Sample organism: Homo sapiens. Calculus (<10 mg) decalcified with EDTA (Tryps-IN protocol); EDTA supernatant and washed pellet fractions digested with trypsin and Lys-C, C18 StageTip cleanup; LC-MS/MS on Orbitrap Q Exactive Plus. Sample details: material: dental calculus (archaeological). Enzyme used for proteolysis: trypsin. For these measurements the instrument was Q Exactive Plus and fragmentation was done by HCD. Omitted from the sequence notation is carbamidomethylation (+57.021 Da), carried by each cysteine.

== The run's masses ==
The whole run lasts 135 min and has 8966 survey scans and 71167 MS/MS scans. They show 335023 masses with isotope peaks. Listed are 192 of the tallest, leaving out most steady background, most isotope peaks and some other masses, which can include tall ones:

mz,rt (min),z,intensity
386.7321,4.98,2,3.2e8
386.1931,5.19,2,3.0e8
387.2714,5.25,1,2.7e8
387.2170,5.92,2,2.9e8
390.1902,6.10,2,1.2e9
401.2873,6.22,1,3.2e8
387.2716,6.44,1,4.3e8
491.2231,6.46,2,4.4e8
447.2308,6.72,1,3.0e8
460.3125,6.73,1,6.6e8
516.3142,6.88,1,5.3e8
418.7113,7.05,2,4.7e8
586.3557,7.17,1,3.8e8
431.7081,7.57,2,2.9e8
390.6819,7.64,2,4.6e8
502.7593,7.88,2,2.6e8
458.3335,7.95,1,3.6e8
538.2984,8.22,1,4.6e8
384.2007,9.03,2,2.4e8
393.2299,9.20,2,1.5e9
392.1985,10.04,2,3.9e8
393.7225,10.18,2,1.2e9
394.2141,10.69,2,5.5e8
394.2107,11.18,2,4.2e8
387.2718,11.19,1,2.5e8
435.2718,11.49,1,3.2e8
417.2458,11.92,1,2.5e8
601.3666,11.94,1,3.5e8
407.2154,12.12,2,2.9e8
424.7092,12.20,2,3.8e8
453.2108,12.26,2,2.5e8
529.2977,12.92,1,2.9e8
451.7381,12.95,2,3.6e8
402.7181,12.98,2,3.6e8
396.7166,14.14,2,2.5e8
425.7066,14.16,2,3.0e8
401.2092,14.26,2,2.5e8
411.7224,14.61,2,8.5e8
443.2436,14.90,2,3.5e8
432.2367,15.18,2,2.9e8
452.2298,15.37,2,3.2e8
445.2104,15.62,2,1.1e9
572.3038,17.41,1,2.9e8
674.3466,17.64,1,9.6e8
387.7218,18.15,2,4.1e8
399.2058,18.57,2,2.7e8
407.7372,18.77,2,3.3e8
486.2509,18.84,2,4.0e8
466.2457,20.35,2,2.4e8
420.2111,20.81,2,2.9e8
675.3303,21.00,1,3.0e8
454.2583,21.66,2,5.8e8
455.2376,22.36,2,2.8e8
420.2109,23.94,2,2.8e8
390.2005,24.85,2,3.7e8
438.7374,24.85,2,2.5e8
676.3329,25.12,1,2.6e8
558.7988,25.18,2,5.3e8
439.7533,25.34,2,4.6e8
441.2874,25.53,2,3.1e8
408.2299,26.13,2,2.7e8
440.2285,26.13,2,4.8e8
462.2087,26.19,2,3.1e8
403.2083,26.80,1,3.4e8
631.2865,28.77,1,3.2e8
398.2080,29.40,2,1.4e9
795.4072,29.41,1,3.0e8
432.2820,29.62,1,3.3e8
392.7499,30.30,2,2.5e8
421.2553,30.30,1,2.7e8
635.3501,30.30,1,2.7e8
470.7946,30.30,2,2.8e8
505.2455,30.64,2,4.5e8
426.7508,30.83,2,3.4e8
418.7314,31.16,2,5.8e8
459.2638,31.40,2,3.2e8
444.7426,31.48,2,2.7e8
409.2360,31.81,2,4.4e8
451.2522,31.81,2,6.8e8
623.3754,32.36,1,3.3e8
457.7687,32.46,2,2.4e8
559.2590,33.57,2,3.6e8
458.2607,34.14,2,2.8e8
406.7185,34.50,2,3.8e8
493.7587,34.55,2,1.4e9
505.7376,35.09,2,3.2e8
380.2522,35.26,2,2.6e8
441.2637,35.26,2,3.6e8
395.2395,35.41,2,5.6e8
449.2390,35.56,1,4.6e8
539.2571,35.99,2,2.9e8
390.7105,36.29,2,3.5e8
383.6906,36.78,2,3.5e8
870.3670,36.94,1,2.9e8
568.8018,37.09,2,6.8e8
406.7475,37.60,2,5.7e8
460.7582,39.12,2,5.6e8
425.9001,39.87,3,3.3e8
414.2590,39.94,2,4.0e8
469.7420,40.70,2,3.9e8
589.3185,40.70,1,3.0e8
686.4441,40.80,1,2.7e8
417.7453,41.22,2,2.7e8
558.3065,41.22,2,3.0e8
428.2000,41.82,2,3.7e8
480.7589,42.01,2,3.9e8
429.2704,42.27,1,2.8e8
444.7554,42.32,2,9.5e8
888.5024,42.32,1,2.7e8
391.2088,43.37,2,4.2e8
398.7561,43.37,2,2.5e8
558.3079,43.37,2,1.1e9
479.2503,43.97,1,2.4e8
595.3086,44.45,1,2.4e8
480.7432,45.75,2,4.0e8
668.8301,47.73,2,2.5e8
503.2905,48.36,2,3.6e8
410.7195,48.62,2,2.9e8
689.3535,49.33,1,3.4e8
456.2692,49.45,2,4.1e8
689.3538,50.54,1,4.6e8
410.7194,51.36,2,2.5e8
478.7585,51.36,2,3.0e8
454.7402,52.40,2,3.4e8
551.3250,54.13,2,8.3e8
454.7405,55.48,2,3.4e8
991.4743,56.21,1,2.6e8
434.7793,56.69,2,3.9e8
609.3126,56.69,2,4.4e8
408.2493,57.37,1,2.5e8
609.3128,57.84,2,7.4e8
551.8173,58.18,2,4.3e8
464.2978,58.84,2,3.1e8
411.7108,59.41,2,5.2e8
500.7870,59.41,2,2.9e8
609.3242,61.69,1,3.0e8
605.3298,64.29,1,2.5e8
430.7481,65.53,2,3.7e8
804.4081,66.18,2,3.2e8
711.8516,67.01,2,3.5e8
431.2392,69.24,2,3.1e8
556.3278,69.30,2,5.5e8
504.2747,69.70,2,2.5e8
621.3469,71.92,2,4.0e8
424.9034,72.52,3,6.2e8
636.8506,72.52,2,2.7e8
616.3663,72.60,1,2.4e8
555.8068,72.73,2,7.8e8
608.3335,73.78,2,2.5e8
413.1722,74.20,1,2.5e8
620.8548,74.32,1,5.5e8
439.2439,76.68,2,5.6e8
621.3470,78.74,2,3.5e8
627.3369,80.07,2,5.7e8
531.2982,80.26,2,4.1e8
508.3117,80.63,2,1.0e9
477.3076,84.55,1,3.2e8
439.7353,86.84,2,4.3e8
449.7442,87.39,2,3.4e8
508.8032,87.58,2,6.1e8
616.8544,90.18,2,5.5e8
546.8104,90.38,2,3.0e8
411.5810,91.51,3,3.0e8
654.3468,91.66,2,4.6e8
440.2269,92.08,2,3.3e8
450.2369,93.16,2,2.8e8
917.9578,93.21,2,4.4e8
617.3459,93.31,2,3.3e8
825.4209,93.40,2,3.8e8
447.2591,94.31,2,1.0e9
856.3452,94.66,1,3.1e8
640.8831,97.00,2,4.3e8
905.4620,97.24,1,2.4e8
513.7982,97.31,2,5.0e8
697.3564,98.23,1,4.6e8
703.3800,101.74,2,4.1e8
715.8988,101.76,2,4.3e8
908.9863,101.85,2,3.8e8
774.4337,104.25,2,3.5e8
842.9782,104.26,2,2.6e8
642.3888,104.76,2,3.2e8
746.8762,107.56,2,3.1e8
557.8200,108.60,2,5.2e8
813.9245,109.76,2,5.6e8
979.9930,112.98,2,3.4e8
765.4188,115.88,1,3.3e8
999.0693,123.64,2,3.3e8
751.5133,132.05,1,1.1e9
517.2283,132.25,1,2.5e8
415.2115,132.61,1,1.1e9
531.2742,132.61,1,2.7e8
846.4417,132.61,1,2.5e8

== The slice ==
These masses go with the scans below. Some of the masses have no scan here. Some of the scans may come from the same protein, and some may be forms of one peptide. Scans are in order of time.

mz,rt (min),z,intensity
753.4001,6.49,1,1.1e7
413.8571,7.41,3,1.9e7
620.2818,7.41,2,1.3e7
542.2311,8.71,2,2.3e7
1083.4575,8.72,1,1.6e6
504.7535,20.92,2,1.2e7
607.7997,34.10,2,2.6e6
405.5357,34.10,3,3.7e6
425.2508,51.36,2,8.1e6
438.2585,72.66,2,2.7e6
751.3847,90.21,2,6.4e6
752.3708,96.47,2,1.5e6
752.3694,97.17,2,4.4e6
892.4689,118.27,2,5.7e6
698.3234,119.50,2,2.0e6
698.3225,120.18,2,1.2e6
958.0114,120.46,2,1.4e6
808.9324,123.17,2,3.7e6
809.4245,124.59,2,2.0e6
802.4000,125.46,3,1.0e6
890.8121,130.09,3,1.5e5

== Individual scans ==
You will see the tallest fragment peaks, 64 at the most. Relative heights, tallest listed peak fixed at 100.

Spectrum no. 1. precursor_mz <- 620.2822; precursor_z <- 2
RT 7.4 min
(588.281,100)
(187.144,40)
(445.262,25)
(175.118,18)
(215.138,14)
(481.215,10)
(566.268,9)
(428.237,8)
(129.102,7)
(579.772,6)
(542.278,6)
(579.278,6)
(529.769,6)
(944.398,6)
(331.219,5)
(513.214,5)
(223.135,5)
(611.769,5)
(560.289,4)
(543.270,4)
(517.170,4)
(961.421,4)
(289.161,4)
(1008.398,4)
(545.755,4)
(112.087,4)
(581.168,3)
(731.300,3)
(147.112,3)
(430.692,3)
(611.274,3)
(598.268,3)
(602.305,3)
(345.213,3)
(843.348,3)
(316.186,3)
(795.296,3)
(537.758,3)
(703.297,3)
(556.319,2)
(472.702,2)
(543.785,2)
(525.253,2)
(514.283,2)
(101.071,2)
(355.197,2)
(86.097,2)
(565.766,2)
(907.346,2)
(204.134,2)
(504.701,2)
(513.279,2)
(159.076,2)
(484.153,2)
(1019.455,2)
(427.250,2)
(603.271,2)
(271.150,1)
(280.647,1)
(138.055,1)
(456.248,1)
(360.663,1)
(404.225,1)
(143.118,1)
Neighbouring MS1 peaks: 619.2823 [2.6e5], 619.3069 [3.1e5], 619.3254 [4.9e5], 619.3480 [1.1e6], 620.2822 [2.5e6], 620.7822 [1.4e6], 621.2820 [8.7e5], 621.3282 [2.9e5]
Assignments: 175.118 is y1; 331.219 is y2; 445.262 is y3; 560.289 is y4; 360.663 is y5++; 513.214 is y8++; 215.138 is b2; 316.186 is b3; 795.296 is b7; 427.250 is y3-H2O; 428.237 is y3-NH3; 542.278 is y4-H2O; 703.297 is y5-NH3; 907.346 is y7-NH3; 961.421 is y8-CH4SO; 1008.398 is y8-NH3; 481.215 is y8-CH4SO++; 504.701 is y8-NH3++; 355.197 is b4-H2O; 456.248 is b5-CH4SO; 731.300 is b7-CH4SO; 187.144 is a2; 588.281 is prec-CH4SO++; 611.274 is prec-H2O++; 611.769 is prec-NH3++; 86.097 is imm. L/I; 112.087 is imm. R-NH3
Leading candidate: TITGM(+15.99)CN(+0.98)NRR
Certainty: 99%
Close rivals: none in contention

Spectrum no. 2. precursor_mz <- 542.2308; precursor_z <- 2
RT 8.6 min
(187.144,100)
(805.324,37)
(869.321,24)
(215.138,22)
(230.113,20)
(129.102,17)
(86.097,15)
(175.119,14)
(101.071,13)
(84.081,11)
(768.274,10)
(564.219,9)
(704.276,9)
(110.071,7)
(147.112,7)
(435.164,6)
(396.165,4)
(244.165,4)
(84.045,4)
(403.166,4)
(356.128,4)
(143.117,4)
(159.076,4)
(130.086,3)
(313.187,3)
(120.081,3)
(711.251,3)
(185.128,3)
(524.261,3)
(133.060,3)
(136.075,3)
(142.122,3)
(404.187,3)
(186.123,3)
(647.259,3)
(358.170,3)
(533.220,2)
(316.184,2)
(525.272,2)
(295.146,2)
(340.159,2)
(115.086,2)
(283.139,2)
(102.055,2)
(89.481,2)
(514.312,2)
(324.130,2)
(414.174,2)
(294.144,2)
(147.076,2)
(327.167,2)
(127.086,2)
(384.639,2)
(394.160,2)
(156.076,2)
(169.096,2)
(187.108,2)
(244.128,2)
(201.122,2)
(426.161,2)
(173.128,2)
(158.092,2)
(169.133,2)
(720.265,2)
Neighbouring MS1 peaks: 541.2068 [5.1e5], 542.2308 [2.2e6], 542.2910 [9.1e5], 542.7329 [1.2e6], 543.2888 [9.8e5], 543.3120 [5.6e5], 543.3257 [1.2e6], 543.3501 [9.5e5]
Against scan 1, the neutral mass is about 156.10 Da lighter. Recurring here: that scan's b2, b3 and y1. Shifted by that mass, divided by the ion's charge: scan 1's y4 to 404.187 (y3 here), y8++ to 435.164 (y7++ here).
Assignments: 175.119 is y1; 404.187 is y3; 564.219 is y4; 711.251 is y5; 356.128 is y5++; 768.274 is y6; 384.639 is y6++; 869.321 is y7; 435.164 is y7++; 215.138 is b2; 316.184 is b3; 158.092 is y1-NH3; 647.259 is y5-CH4SO; 324.130 is y5-CH4SO++; 704.276 is y6-CH4SO; 805.324 is y7-CH4SO; 403.166 is y7-CH4SO++; 426.161 is y7-H2O++; 187.144 is a2; 533.220 is prec-H2O++; 159.076 is int(TG); 86.097 is imm. L/I
Leading candidate: TITGM(+15.99)CNN(+0.98)R
Certainty: 90%
Close rivals: TITGM(+15.99)CN(+0.98)NR (10%)
The doubt is over which residue is modified.

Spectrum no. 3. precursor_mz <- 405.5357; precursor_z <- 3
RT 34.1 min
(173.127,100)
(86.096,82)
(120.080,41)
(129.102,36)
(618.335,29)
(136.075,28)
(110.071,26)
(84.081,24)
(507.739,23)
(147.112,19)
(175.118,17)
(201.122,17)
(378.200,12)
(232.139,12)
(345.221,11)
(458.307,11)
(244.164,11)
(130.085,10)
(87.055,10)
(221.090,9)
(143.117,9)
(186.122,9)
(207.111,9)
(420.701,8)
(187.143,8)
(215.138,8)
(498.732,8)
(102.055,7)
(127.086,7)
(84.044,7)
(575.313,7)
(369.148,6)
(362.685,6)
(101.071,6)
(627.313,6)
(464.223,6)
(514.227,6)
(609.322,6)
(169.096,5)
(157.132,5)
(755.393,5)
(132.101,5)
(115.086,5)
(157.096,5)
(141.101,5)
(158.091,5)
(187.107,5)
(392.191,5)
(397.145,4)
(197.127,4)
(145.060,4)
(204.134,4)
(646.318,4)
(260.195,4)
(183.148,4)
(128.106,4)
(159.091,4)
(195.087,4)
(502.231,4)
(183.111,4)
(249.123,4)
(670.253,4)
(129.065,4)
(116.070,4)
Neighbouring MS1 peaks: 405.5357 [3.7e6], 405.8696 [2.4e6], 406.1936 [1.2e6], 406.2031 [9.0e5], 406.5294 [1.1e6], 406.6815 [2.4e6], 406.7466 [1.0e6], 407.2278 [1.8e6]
Assignments: 175.118 is y1; 232.139 is y2; 345.221 is y3; 458.307 is y4; 618.335 is y5; 755.393 is y6; 378.200 is y6++; 464.223 is y8++; 507.739 is y9++; 201.122 is b2; 158.091 is y1-NH3; 498.732 is y9-H2O++; 183.111 is b2-H2O; 173.127 is a2; 145.060 is int(SG); 397.145 is int(SGDH); 86.096 is imm. L/I; 110.071 is imm. H
Leading candidate: SLSGDHCIIGR
Certainty: 99%
Close rivals: none in contention

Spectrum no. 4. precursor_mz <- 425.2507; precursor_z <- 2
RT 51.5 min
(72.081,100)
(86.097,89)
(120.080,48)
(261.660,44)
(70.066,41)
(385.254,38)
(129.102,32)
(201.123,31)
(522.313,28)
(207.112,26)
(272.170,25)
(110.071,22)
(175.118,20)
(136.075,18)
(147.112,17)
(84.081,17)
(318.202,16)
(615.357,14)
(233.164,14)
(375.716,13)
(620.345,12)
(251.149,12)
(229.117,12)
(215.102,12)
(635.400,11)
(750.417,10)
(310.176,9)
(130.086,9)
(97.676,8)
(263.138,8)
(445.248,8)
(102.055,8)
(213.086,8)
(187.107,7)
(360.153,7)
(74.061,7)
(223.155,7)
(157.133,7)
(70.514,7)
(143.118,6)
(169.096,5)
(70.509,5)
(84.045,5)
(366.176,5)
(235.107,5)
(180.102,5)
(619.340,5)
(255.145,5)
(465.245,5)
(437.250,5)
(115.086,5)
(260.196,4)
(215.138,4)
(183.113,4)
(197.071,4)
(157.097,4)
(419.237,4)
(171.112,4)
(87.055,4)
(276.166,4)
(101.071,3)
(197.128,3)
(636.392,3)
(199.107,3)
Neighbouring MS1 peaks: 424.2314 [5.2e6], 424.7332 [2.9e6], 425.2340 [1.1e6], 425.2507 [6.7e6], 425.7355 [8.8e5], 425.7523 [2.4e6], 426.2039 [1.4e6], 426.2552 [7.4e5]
Assignments: 175.118 is y1; 272.170 is y2; 385.254 is y3; 522.313 is y4; 261.660 is y4++; 635.400 is y5; 318.202 is y5++; 750.417 is y6; 375.716 is y6++; 215.102 is b2; 465.245 is b4; 255.145 is y2-NH3; 310.176 is b3-H2O; 187.107 is a2; 437.250 is a4; 201.123 is int(DL-CO); 223.155 is int(LH-CO); 229.117 is int(DL); 251.149 is int(LH); 366.176 is int(DLH); 70.066 is imm. P; 72.081 is imm. V; 86.097 is imm. L/I; 110.071 is imm. H
Leading candidate: VDLHLPR
Certainty: 98%
Close rivals: none in contention

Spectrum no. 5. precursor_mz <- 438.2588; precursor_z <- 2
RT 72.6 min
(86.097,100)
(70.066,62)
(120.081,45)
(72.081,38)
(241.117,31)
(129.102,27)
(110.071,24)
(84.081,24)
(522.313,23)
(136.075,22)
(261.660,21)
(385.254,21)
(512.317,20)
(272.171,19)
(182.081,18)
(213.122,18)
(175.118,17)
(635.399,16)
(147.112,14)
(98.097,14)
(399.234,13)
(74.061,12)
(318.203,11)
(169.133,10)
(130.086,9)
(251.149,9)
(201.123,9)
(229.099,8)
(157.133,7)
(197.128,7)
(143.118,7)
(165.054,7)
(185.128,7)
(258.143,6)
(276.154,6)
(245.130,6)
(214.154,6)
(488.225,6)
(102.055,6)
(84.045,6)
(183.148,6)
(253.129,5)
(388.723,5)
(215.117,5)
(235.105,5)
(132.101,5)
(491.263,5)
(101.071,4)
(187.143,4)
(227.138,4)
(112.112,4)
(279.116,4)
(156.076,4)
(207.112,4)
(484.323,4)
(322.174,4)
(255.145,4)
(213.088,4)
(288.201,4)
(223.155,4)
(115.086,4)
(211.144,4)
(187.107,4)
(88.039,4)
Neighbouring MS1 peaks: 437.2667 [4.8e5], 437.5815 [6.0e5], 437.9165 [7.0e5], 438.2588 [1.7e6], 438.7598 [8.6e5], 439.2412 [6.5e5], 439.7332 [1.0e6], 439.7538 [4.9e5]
Compared with scan 4, the neutral mass is about 26.02 Da heavier. The peaks in common include that scan's y1, y2, y3, y4, y4++, y5 and y5++. Moved by the same mass: that scan's b2 to 241.117, b4 to 491.263.
Assignments: 175.118 is y1; 272.171 is y2; 385.254 is y3; 522.313 is y4; 261.660 is y4++; 635.399 is y5; 318.203 is y5++; 241.117 is b2; 491.263 is b4; 255.145 is y2-NH3; 98.097 is a1; 213.122 is a2; 183.148 is int(LP-CO); 211.144 is int(LP); 223.155 is int(LH-CO); 251.149 is int(LH); 70.066 is imm. P; 72.081 is imm. V; 86.097 is imm. L/I; 88.039 is imm. D; 110.071 is imm. H
Leading candidate: (+26.02)-VDLHLPR
Certainty: 70%
Close rivals: none in contention

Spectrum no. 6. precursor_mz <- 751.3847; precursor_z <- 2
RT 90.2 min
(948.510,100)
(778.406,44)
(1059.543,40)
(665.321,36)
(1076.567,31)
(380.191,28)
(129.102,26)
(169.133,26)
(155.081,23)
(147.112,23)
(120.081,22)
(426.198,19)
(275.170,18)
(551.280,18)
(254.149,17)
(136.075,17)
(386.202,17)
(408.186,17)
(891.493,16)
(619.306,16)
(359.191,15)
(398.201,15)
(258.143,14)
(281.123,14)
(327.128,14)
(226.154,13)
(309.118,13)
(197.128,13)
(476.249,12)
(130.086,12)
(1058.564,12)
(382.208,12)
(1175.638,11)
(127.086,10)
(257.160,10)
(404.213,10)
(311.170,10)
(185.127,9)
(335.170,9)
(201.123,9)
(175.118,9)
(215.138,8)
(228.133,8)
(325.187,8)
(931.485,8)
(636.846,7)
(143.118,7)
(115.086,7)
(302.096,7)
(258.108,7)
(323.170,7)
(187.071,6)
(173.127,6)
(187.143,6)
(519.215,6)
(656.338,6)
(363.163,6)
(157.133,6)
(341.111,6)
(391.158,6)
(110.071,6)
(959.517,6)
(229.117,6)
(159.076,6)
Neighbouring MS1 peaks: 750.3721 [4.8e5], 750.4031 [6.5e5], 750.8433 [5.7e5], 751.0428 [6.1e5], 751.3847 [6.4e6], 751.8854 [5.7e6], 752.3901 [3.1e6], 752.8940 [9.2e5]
Assignments: 147.112 is y1; 275.170 is y2; 404.213 is y3; 551.280 is y4; 665.321 is y5; 778.406 is y6; 891.493 is y7; 948.510 is y8; 1076.567 is y9; 1175.638 is y10; 636.846 is y11++; 327.128 is b4; 426.198 is b5; 129.102 is y1-H2O; 130.086 is y1-NH3; 257.160 is y2-H2O; 258.143 is y2-NH3; 386.202 is y3-H2O; 931.485 is y8-NH3; 1058.564 is y9-H2O; 1059.543 is y9-NH3; 309.118 is b4-H2O; 408.186 is b5-H2O; 398.201 is a5; 127.086 is int(GP-CO); 155.081 is int(GP); 169.133 is int(PV-CO); 197.128 is int(PV); 228.133 is int(VQ); 254.149 is int(GPV); 258.108 is int(EQ); 325.187 is int(PVQ); 382.208 is int(GPVQ); 391.158 is int(NFE); 519.215 is int(NFEQ); 120.081 is imm. F
Leading candidate: GDGPVQGIINFEQK
Certainty: 99%
Close rivals: none in contention

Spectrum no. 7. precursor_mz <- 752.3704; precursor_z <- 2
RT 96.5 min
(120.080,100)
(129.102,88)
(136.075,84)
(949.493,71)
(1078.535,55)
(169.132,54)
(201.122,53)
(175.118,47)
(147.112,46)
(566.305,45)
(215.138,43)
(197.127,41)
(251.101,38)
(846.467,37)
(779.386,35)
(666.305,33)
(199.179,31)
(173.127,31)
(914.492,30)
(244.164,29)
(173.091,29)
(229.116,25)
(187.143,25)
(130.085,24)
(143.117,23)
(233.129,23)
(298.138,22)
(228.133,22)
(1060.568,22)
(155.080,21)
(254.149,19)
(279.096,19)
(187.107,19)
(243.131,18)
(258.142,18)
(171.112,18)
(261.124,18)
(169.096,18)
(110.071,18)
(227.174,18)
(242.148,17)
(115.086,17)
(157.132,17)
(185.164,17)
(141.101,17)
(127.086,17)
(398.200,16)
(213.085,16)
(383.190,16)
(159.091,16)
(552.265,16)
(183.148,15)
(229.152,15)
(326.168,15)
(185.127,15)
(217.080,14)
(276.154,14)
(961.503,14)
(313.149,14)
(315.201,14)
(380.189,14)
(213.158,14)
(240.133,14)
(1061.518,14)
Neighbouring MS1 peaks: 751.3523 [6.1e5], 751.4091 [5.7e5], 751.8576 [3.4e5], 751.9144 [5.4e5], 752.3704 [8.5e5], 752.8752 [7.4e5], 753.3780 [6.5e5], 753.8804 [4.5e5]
Assignments: 147.112 is y1; 276.154 is y2; 552.265 is y4; 666.305 is y5; 779.386 is y6; 949.493 is y8; 1078.535 is y9; 129.102 is y1-H2O; 130.085 is y1-NH3; 258.142 is y2-H2O; 1061.518 is y9-NH3; 254.149 is int(GPV); 326.168 is int(PVQ(+0.98)); 383.190 is int(GPVQ(+0.98)); 120.080 is imm. F
Leading candidate: GDGPVQ(+0.98)GIINFEQ(+0.98)K
Certainty: 99%
Close rivals: none in contention

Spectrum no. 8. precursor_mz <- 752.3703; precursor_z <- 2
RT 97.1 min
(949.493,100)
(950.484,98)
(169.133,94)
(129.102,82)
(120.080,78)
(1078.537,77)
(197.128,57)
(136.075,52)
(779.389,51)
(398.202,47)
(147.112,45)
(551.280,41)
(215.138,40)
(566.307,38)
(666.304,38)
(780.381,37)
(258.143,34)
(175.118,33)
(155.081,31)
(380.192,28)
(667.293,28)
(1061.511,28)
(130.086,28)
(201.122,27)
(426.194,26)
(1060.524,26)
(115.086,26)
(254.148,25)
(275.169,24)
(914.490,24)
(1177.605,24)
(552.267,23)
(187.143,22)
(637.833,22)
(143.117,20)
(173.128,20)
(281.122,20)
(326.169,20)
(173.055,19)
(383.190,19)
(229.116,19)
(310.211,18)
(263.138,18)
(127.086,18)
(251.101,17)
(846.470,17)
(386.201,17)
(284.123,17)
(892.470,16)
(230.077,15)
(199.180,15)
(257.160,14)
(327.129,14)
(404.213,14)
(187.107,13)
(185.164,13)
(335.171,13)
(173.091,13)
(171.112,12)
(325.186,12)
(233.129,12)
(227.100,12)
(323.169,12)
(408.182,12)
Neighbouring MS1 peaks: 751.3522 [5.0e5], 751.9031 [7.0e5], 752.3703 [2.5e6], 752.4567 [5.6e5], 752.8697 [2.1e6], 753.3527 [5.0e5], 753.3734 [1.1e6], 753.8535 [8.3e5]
Same precursor as scan 7. A modification may sit on another residue here, which would move the fragments between the two sites. The peaks in common include scan 7's y1, y5, y6, y8 and y9.
Assignments: 147.112 is y1; 275.169 is y2; 404.213 is y3; 551.280 is y4; 666.304 is y5; 779.389 is y6; 892.470 is y7; 949.493 is y8; 1078.537 is y9; 1177.605 is y10; 637.833 is y11++; 173.055 is b2; 230.077 is b3; 327.129 is b4; 426.194 is b5; 129.102 is y1-H2O; 130.086 is y1-NH3; 257.160 is y2-H2O; 258.143 is y2-NH3; 386.201 is y3-H2O; 1060.524 is y9-H2O; 1061.511 is y9-NH3; 408.182 is b5-H2O; 398.202 is a5; 254.148 is int(GPV); 326.169 is int(PVQ(+0.98)); 383.190 is int(GPVQ(+0.98)); 120.080 is imm. F
Leading candidate: GDGPVQ(+0.98)GIIN(+0.98)FEQK
Certainty: 90%
Close rivals: none in contention

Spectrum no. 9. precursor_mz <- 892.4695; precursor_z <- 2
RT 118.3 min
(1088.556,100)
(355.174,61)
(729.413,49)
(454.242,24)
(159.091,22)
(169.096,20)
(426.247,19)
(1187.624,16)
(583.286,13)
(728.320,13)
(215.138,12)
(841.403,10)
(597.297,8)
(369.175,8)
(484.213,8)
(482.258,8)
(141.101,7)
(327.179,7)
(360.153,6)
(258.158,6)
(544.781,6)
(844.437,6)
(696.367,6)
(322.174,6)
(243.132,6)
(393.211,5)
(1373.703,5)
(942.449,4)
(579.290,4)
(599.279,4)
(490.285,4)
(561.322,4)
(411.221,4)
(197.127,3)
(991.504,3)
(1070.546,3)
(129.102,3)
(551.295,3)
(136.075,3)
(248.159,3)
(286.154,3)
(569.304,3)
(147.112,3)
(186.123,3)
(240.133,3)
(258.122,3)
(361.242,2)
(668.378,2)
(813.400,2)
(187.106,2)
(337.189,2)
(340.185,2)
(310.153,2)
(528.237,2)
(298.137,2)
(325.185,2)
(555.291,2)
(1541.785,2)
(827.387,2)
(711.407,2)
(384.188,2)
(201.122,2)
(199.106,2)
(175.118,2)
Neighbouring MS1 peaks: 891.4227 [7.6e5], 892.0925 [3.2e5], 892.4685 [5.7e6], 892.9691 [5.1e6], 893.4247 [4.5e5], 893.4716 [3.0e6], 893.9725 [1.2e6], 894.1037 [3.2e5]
Assignments: 147.112 is y1; 248.159 is y2; 361.242 is y3; 490.285 is y4; 561.322 is y5; 729.413 is y7; 844.437 is y8; 991.504 is y9; 1088.556 is y10; 544.781 is y10++; 1187.624 is y11; 1373.703 is y12; 1541.785 is y14; 243.132 is b2; 340.185 is b3; 411.221 is b4; 597.297 is b5; 696.367 is b6; 129.102 is y1-H2O; 711.407 is y7-H2O; 1070.546 is y10-H2O; 322.174 is b3-H2O; 393.211 is b4-H2O; 579.290 is b5-H2O; 215.138 is a2; 569.304 is a5; 141.101 is int(PA-CO); 169.096 is int(PA); 197.127 is int(VP); 240.133 is int(PAA); 258.122 is int(AW); 258.158 is int(WV-CO); 286.154 is int(WV); 355.174 is int(PAW); 360.153 is int(PFD); 369.175 is int(PAAQ(+0.98)); 454.242 is int(PAWV); 482.258 is int(PAAQ(+0.98)I); 551.295 is int(PAWVP); 599.279 is int(PFDPAA); 159.091 is imm. W
Leading candidate: EIPAWVPFDPAAQ(+0.98)ITK
Certainty: 99%
Close rivals: none in contention

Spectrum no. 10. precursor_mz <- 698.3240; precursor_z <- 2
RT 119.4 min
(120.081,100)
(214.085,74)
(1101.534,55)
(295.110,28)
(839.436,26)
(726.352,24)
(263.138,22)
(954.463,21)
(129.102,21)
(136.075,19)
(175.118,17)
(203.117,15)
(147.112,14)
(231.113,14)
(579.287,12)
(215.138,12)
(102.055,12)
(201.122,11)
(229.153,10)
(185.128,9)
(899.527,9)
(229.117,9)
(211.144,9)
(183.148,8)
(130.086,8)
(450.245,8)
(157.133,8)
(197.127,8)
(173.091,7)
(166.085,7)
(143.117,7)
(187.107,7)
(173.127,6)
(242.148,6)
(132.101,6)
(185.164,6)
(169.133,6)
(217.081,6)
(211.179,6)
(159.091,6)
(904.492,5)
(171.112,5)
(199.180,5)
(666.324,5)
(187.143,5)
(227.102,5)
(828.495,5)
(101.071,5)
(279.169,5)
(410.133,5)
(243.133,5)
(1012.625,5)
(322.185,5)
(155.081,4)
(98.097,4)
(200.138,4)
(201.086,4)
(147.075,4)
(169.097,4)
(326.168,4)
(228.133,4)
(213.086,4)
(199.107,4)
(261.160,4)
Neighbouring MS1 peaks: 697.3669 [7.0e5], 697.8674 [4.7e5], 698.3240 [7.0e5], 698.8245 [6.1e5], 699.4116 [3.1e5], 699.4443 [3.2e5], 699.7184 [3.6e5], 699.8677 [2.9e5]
Assignments: 175.118 is y1; 322.185 is y2; 450.245 is y3; 579.287 is y4; 726.352 is y5; 839.436 is y6; 954.463 is y7; 1101.534 is y8; 295.110 is b2; 231.113 is b2-CH4SO; 666.324 is prec-CH4SO++; 101.071 is imm. Q; 120.081 is imm. F
Leading candidate: FM(+15.99)FDLFQ(+0.98)QFR
Certainty: 95%
Close rivals: FM(+15.99)FDLFQQ(+0.98)FR (5%)
The doubt is over which residue is modified.

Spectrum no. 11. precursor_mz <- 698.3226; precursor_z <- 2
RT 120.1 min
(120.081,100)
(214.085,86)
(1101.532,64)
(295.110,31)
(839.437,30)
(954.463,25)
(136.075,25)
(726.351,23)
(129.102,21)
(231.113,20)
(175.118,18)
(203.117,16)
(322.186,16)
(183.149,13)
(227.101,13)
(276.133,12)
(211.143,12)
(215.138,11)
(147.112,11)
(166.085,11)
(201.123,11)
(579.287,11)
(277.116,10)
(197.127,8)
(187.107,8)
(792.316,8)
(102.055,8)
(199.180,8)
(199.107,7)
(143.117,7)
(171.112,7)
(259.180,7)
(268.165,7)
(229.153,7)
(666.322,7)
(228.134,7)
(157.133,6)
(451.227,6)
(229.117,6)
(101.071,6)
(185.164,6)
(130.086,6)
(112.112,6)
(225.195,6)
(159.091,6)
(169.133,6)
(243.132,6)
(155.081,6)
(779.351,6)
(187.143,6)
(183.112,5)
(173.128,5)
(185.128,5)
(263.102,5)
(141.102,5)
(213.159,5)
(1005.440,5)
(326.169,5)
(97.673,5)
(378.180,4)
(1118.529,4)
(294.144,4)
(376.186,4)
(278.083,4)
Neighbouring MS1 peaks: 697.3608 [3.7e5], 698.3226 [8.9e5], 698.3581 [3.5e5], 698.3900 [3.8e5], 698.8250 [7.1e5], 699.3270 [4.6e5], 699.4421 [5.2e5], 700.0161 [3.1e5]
The same precursor as scan 10. A modification may sit on another residue here, which would move the fragments between the two sites. Shared peaks include that scan's b2, y1, y2, y4, y5, y6, y7 and y8.
Assignments: 175.118 is y1; 322.186 is y2; 451.227 is y3; 579.287 is y4; 726.351 is y5; 839.437 is y6; 954.463 is y7; 1101.532 is y8; 295.110 is b2; 231.113 is b2-CH4SO; 378.180 is b3-CH4SO; 666.322 is prec-CH4SO++; 376.186 is int(FDL); 101.071 is imm. Q; 120.081 is imm. F
Leading candidate: FM(+15.99)FDLFQQ(+0.98)FR
Certainty: 95%
Close rivals: none in contention

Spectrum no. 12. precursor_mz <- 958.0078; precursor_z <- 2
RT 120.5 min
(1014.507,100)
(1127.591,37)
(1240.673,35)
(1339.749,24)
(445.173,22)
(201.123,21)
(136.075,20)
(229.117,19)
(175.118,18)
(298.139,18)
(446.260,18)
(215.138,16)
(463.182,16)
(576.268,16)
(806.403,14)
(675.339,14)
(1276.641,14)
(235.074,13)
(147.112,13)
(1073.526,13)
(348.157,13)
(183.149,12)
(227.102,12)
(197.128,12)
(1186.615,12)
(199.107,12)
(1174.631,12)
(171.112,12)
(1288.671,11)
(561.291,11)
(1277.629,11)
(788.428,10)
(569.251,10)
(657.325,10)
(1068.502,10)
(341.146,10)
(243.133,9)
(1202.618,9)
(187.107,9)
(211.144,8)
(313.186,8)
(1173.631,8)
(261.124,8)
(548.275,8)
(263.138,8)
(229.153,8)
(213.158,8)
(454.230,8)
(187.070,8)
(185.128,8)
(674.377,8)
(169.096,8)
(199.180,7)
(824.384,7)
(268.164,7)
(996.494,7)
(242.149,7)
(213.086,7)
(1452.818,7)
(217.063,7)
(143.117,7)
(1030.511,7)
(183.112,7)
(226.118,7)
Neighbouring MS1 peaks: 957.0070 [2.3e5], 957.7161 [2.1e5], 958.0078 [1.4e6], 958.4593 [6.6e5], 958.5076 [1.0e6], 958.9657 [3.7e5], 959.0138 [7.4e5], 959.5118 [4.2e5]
Assignments: 147.112 is y1; 446.260 is y4; 561.291 is y5; 674.377 is y6; 1014.507 is y9; 1127.591 is y10; 1240.673 is y11; 1339.749 is y12; 1452.818 is y13; 229.117 is b2; 463.182 is b4; 576.268 is b5; 675.339 is b6; 788.428 is b7; 996.494 is y9-H2O; 298.139 is b3-H2O; 445.173 is b4-H2O; 657.325 is b6-H2O; 201.123 is a2; 548.275 is a5; 143.117 is int(GL-CO); 171.112 is int(GL); 183.149 is int(LP-CO); 211.144 is int(LP); 213.158 is int(IV); 215.138 is int(EI-CO); 217.063 is int(SM(+15.99)-H2O); 235.074 is int(SM(+15.99)); 243.133 is int(EI); 261.124 is int(M(+15.99)I); 341.146 is int(PNE); 348.157 is int(LSM(+15.99)); 454.230 is int(LPNE)
Leading candidate: DLSM(+15.99)IVLLPNEIDGLQ(+0.98)K
Certainty: 95%
Close rivals: none in contention

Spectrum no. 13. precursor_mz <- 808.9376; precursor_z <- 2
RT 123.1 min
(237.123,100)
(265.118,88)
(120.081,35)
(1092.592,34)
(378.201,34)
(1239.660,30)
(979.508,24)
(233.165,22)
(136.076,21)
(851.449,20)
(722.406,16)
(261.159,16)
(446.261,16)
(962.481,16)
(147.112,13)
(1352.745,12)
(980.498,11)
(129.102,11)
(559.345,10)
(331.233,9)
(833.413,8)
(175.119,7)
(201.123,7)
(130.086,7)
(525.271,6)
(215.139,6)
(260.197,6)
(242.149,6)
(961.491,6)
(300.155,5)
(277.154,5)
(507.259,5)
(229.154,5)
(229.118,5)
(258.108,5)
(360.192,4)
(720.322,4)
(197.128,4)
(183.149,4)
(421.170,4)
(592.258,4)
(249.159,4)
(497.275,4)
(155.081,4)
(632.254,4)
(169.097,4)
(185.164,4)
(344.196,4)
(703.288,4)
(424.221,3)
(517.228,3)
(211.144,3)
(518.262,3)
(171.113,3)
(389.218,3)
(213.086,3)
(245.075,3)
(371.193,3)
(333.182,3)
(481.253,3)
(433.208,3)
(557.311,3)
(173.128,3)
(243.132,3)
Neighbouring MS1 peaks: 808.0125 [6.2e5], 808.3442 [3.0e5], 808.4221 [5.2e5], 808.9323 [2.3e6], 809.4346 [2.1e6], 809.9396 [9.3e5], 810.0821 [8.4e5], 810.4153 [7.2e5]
Assignments: 147.112 is y1; 260.197 is y2; 331.233 is y3; 446.261 is y4; 559.345 is y5; 722.406 is y6; 851.449 is y7; 979.508 is y8; 1092.592 is y9; 1239.660 is y10; 1352.745 is y11; 265.118 is b2; 378.201 is b3; 525.271 is b4; 129.102 is y1-H2O; 130.086 is y1-NH3; 961.491 is y8-H2O; 962.481 is y8-NH3; 481.253 is y8-H2O++; 360.192 is b3-H2O; 507.259 is b4-H2O; 237.123 is a2; 497.275 is a4; 201.123 is int(LD-CO); 229.118 is int(LD); 233.165 is int(LF-CO); 242.149 is int(LQ); 249.159 is int(YL-CO); 258.108 is int(QE); 261.159 is int(LF); 277.154 is int(YL); 300.155 is int(LDA); 371.193 is int(LQE); 389.218 is int(FLQ); 421.170 is int(QEY); 424.221 is int(YLF); 518.262 is int(FLQE); 120.081 is imm. F; 136.076 is imm. Y
Leading candidate: TYLFLQEYLDAIK
Certainty: 90%
Close rivals: none in contention

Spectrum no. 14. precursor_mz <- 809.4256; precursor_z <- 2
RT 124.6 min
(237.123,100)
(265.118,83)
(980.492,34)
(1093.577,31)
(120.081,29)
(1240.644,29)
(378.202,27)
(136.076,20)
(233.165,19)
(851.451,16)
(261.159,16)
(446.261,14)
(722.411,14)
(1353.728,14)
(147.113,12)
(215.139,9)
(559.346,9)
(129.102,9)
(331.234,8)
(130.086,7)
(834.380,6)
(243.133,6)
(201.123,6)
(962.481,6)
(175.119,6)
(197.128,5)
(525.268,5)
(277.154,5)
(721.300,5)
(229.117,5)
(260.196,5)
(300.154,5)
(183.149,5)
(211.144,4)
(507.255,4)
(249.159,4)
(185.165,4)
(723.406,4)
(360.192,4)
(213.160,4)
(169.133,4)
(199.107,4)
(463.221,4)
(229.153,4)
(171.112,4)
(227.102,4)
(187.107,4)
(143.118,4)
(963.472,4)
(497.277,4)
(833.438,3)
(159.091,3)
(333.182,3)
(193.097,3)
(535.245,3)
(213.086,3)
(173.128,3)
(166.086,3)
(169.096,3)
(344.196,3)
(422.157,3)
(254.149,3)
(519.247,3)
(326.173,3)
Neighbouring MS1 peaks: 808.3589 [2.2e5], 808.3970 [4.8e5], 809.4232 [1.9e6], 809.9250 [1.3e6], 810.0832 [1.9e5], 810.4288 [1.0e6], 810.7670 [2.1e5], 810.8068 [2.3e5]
Compared with scan 13, the neutral mass is about 0.98 Da heavier. The peaks in common include that scan's b4, y1, y2, y3, y4, y5, y6 and y7. Shifted by that mass: scan 13's y8 to 980.492, y9 to 1093.577, y10 to 1240.644, y11 to 1353.728.
Assignments: 147.113 is y1; 260.196 is y2; 331.234 is y3; 446.261 is y4; 559.346 is y5; 722.411 is y6; 851.451 is y7; 980.492 is y8; 1093.577 is y9; 1240.644 is y10; 1353.728 is y11; 265.118 is b2; 378.202 is b3; 525.268 is b4; 129.102 is y1-H2O; 130.086 is y1-NH3; 833.438 is y7-H2O; 962.481 is y8-H2O; 963.472 is y8-NH3; 360.192 is b3-H2O; 507.255 is b4-H2O; 237.123 is a2; 497.277 is a4; 201.123 is int(LD-CO); 215.139 is int(LQ(+0.98)-CO); 229.117 is int(LD); 233.165 is int(LF-CO); 243.133 is int(LQ(+0.98)); 249.159 is int(YL-CO); 261.159 is int(LF); 277.154 is int(YL); 300.154 is int(LDA); 422.157 is int(Q(+0.98)EY); 463.221 is int(YLDA); 519.247 is int(FLQ(+0.98)E); 120.081 is imm. F; 136.076 is imm. Y
Leading candidate: TYLFLQ(+0.98)EYLDAIK
Certainty: 99%
Close rivals: none in contention

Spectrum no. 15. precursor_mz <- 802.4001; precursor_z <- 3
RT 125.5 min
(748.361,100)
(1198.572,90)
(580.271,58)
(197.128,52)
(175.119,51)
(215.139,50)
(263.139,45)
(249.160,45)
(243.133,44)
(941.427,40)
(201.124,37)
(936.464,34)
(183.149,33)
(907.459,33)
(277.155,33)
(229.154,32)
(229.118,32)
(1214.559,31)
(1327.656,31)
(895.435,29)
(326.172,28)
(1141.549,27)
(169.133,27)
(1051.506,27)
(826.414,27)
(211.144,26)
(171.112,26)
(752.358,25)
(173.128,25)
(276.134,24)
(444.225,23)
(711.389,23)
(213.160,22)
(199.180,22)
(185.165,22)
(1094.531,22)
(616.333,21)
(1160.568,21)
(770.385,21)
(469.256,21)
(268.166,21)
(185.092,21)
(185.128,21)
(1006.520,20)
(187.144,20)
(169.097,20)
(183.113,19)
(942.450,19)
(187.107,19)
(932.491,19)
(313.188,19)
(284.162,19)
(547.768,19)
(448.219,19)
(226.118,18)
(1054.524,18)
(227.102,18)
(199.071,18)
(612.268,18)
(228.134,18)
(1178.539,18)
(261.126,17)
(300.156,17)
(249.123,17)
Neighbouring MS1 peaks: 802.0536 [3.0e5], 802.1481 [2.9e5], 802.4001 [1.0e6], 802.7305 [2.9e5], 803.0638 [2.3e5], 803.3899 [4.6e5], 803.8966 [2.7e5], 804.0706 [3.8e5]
Assignments: 175.119 is y1; 469.256 is y3; 711.389 is y5; 826.414 is y6; 941.427 is y7; 1054.524 is y8; 1141.549 is y9; 1198.572 is y10; 580.271 is b5; 748.361 is b7; 895.435 is b8; 448.219 is b8++; 1094.531 is b10; 547.768 is b10++; 268.166 is int(VPA); 313.188 is int(QAL); 444.225 is int(PAFQ)
Leading candidate: HVEDVPAFQALGSLN(+0.98)DLQ(+0.98)FFR
Certainty: 99%
Close rivals: none in contention

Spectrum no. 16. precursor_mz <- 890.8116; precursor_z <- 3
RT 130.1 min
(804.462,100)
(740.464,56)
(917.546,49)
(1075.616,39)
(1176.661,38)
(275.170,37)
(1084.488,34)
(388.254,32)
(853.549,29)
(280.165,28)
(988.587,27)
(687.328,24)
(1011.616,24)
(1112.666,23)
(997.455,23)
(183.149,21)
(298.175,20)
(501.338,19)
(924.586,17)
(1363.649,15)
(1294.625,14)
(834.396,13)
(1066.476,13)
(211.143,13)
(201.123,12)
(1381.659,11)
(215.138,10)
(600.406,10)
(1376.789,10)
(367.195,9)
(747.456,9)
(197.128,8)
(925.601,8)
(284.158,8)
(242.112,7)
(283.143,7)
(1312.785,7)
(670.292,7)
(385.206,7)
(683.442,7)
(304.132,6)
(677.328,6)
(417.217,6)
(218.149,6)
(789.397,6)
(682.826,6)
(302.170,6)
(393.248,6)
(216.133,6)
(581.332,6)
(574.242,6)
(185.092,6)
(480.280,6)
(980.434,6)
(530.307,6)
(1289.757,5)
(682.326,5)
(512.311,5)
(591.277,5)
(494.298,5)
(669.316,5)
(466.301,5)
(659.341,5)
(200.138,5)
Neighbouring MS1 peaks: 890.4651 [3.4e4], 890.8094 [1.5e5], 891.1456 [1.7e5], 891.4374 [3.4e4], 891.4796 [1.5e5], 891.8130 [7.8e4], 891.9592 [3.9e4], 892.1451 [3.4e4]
Assignments: 218.149 is y2; 275.170 is y3; 388.254 is y4; 501.338 is y5; 600.406 is y6; 804.462 is y8; 917.546 is y9; 988.587 is y10; 1075.616 is y11; 1176.661 is y12; 1289.757 is y13; 1376.789 is y14; 216.133 is b2; 574.242 is b5; 687.328 is b6; 834.396 is b7; 997.455 is b8; 1084.488 is b9; 591.277 is b10++; 1294.625 is b11; 1381.659 is b12; 200.138 is y2-H2O; 201.123 is y2-NH3; 683.442 is y7-CH4SO; 740.464 is y8-CH4SO; 853.549 is y9-CH4SO; 924.586 is y10-CH4SO; 1011.616 is y11-CH4SO; 1112.666 is y12-CH4SO; 1312.785 is y14-CH4SO; 669.316 is b6-H2O; 980.434 is b8-NH3; 1066.476 is b9-H2O; 1363.649 is b12-H2O; 682.326 is b12-H2O++; 682.826 is b12-NH3++; 789.397 is b14-H2O++; 183.149 is int(PI-CO); 185.092 is int(SP); 197.128 is int(IT-H2O); 211.143 is int(PI); 215.138 is int(IT); 280.165 is int(SPI-H2O); 284.158 is int(SIT-H2O); 298.175 is int(SPI); 302.170 is int(SIT); 304.132 is int(GM(+15.99)V); 385.206 is int(SPIS); 417.217 is int(LGM(+15.99)V)
Leading candidate: SKEN(+0.98)NIFYSPISITSALGM(+15.99)VLLGAK
Certainty: 55%
Close rivals: SKENN(+0.98)IFYSPISITSALGM(+15.99)VLLGAK (40%)
The doubt is over which residue is modified.

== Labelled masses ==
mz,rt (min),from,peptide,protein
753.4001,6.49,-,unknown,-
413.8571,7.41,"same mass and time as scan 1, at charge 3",TITGM(+15.99)CN(+0.98)NRR,MPO
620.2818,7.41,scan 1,TITGM(+15.99)CN(+0.98)NRR,MPO
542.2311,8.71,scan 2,TITGM(+15.99)CNN(+0.98)R (site uncertain),MPO
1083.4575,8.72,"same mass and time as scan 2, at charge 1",TITGM(+15.99)CNN(+0.98)R (site uncertain),MPO
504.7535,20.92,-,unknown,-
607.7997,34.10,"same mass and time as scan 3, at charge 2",SLSGDHCIIGR,SOD1
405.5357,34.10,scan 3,SLSGDHCIIGR,SOD1
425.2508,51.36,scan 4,VDLHLPR,SERPINB3 (or a close relative)
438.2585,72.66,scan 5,(+26.02)-VDLHLPR (uncertain),"SERPINB3 (or a close relative), if the peptide is right"
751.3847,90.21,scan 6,GDGPVQGIINFEQK,SOD1
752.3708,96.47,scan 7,GDGPVQ(+0.98)GIINFEQ(+0.98)K,SOD1
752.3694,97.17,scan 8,GDGPVQ(+0.98)GIIN(+0.98)FEQK,SOD1
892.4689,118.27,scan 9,EIPAWVPFDPAAQ(+0.98)ITK,AZGP1
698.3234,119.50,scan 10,FM(+15.99)FDLFQ(+0.98)QFR (site uncertain),SERPINB3 (or a close relative)
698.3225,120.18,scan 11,FM(+15.99)FDLFQQ(+0.98)FR,SERPINB3 (or a close relative)
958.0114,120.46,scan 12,DLSM(+15.99)IVLLPNEIDGLQ(+0.98)K,SERPINB3 (or a close relative)
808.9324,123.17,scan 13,TYLFLQEYLDAIK,SERPINB3
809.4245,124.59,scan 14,TYLFLQ(+0.98)EYLDAIK,SERPINB3
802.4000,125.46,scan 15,HVEDVPAFQALGSLN(+0.98)DLQ(+0.98)FFR,AZGP1
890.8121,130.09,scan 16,SKEN(+0.98)NIFYSPISITSALGM(+15.99)VLLGAK (site uncertain),SERPINB3 (or a close relative)

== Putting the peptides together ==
- Scans 1 and 2: 2 peptides of Myeloperoxidase (MPO, P05164). These scans cover residues 175-184 of its 745 residues.
- Scans 3, 6, 7 and 8: 2 peptides of Superoxide dismutase [Cu-Zn] (SOD1, P00441). These scans cover residues 11-24 and 106-116 of its 154 residues.
- Scans 4, 10, 11, 12, 13, 14 and 16: 5 peptides of Serpin B3 (SERPINB3, P29508). These scans cover residues 11-20, 22-46, 112-124, 240-256 and 280-286 of its 390 residues. 4 of the peptides could also come from a close relative. Scan 5 may belong here too.
- Scans 9 and 15: 2 peptides of Zinc-alpha-2-glycoprotein (AZGP1, P25311). These scans cover residues 40-60 and 150-165 of its 298 residues.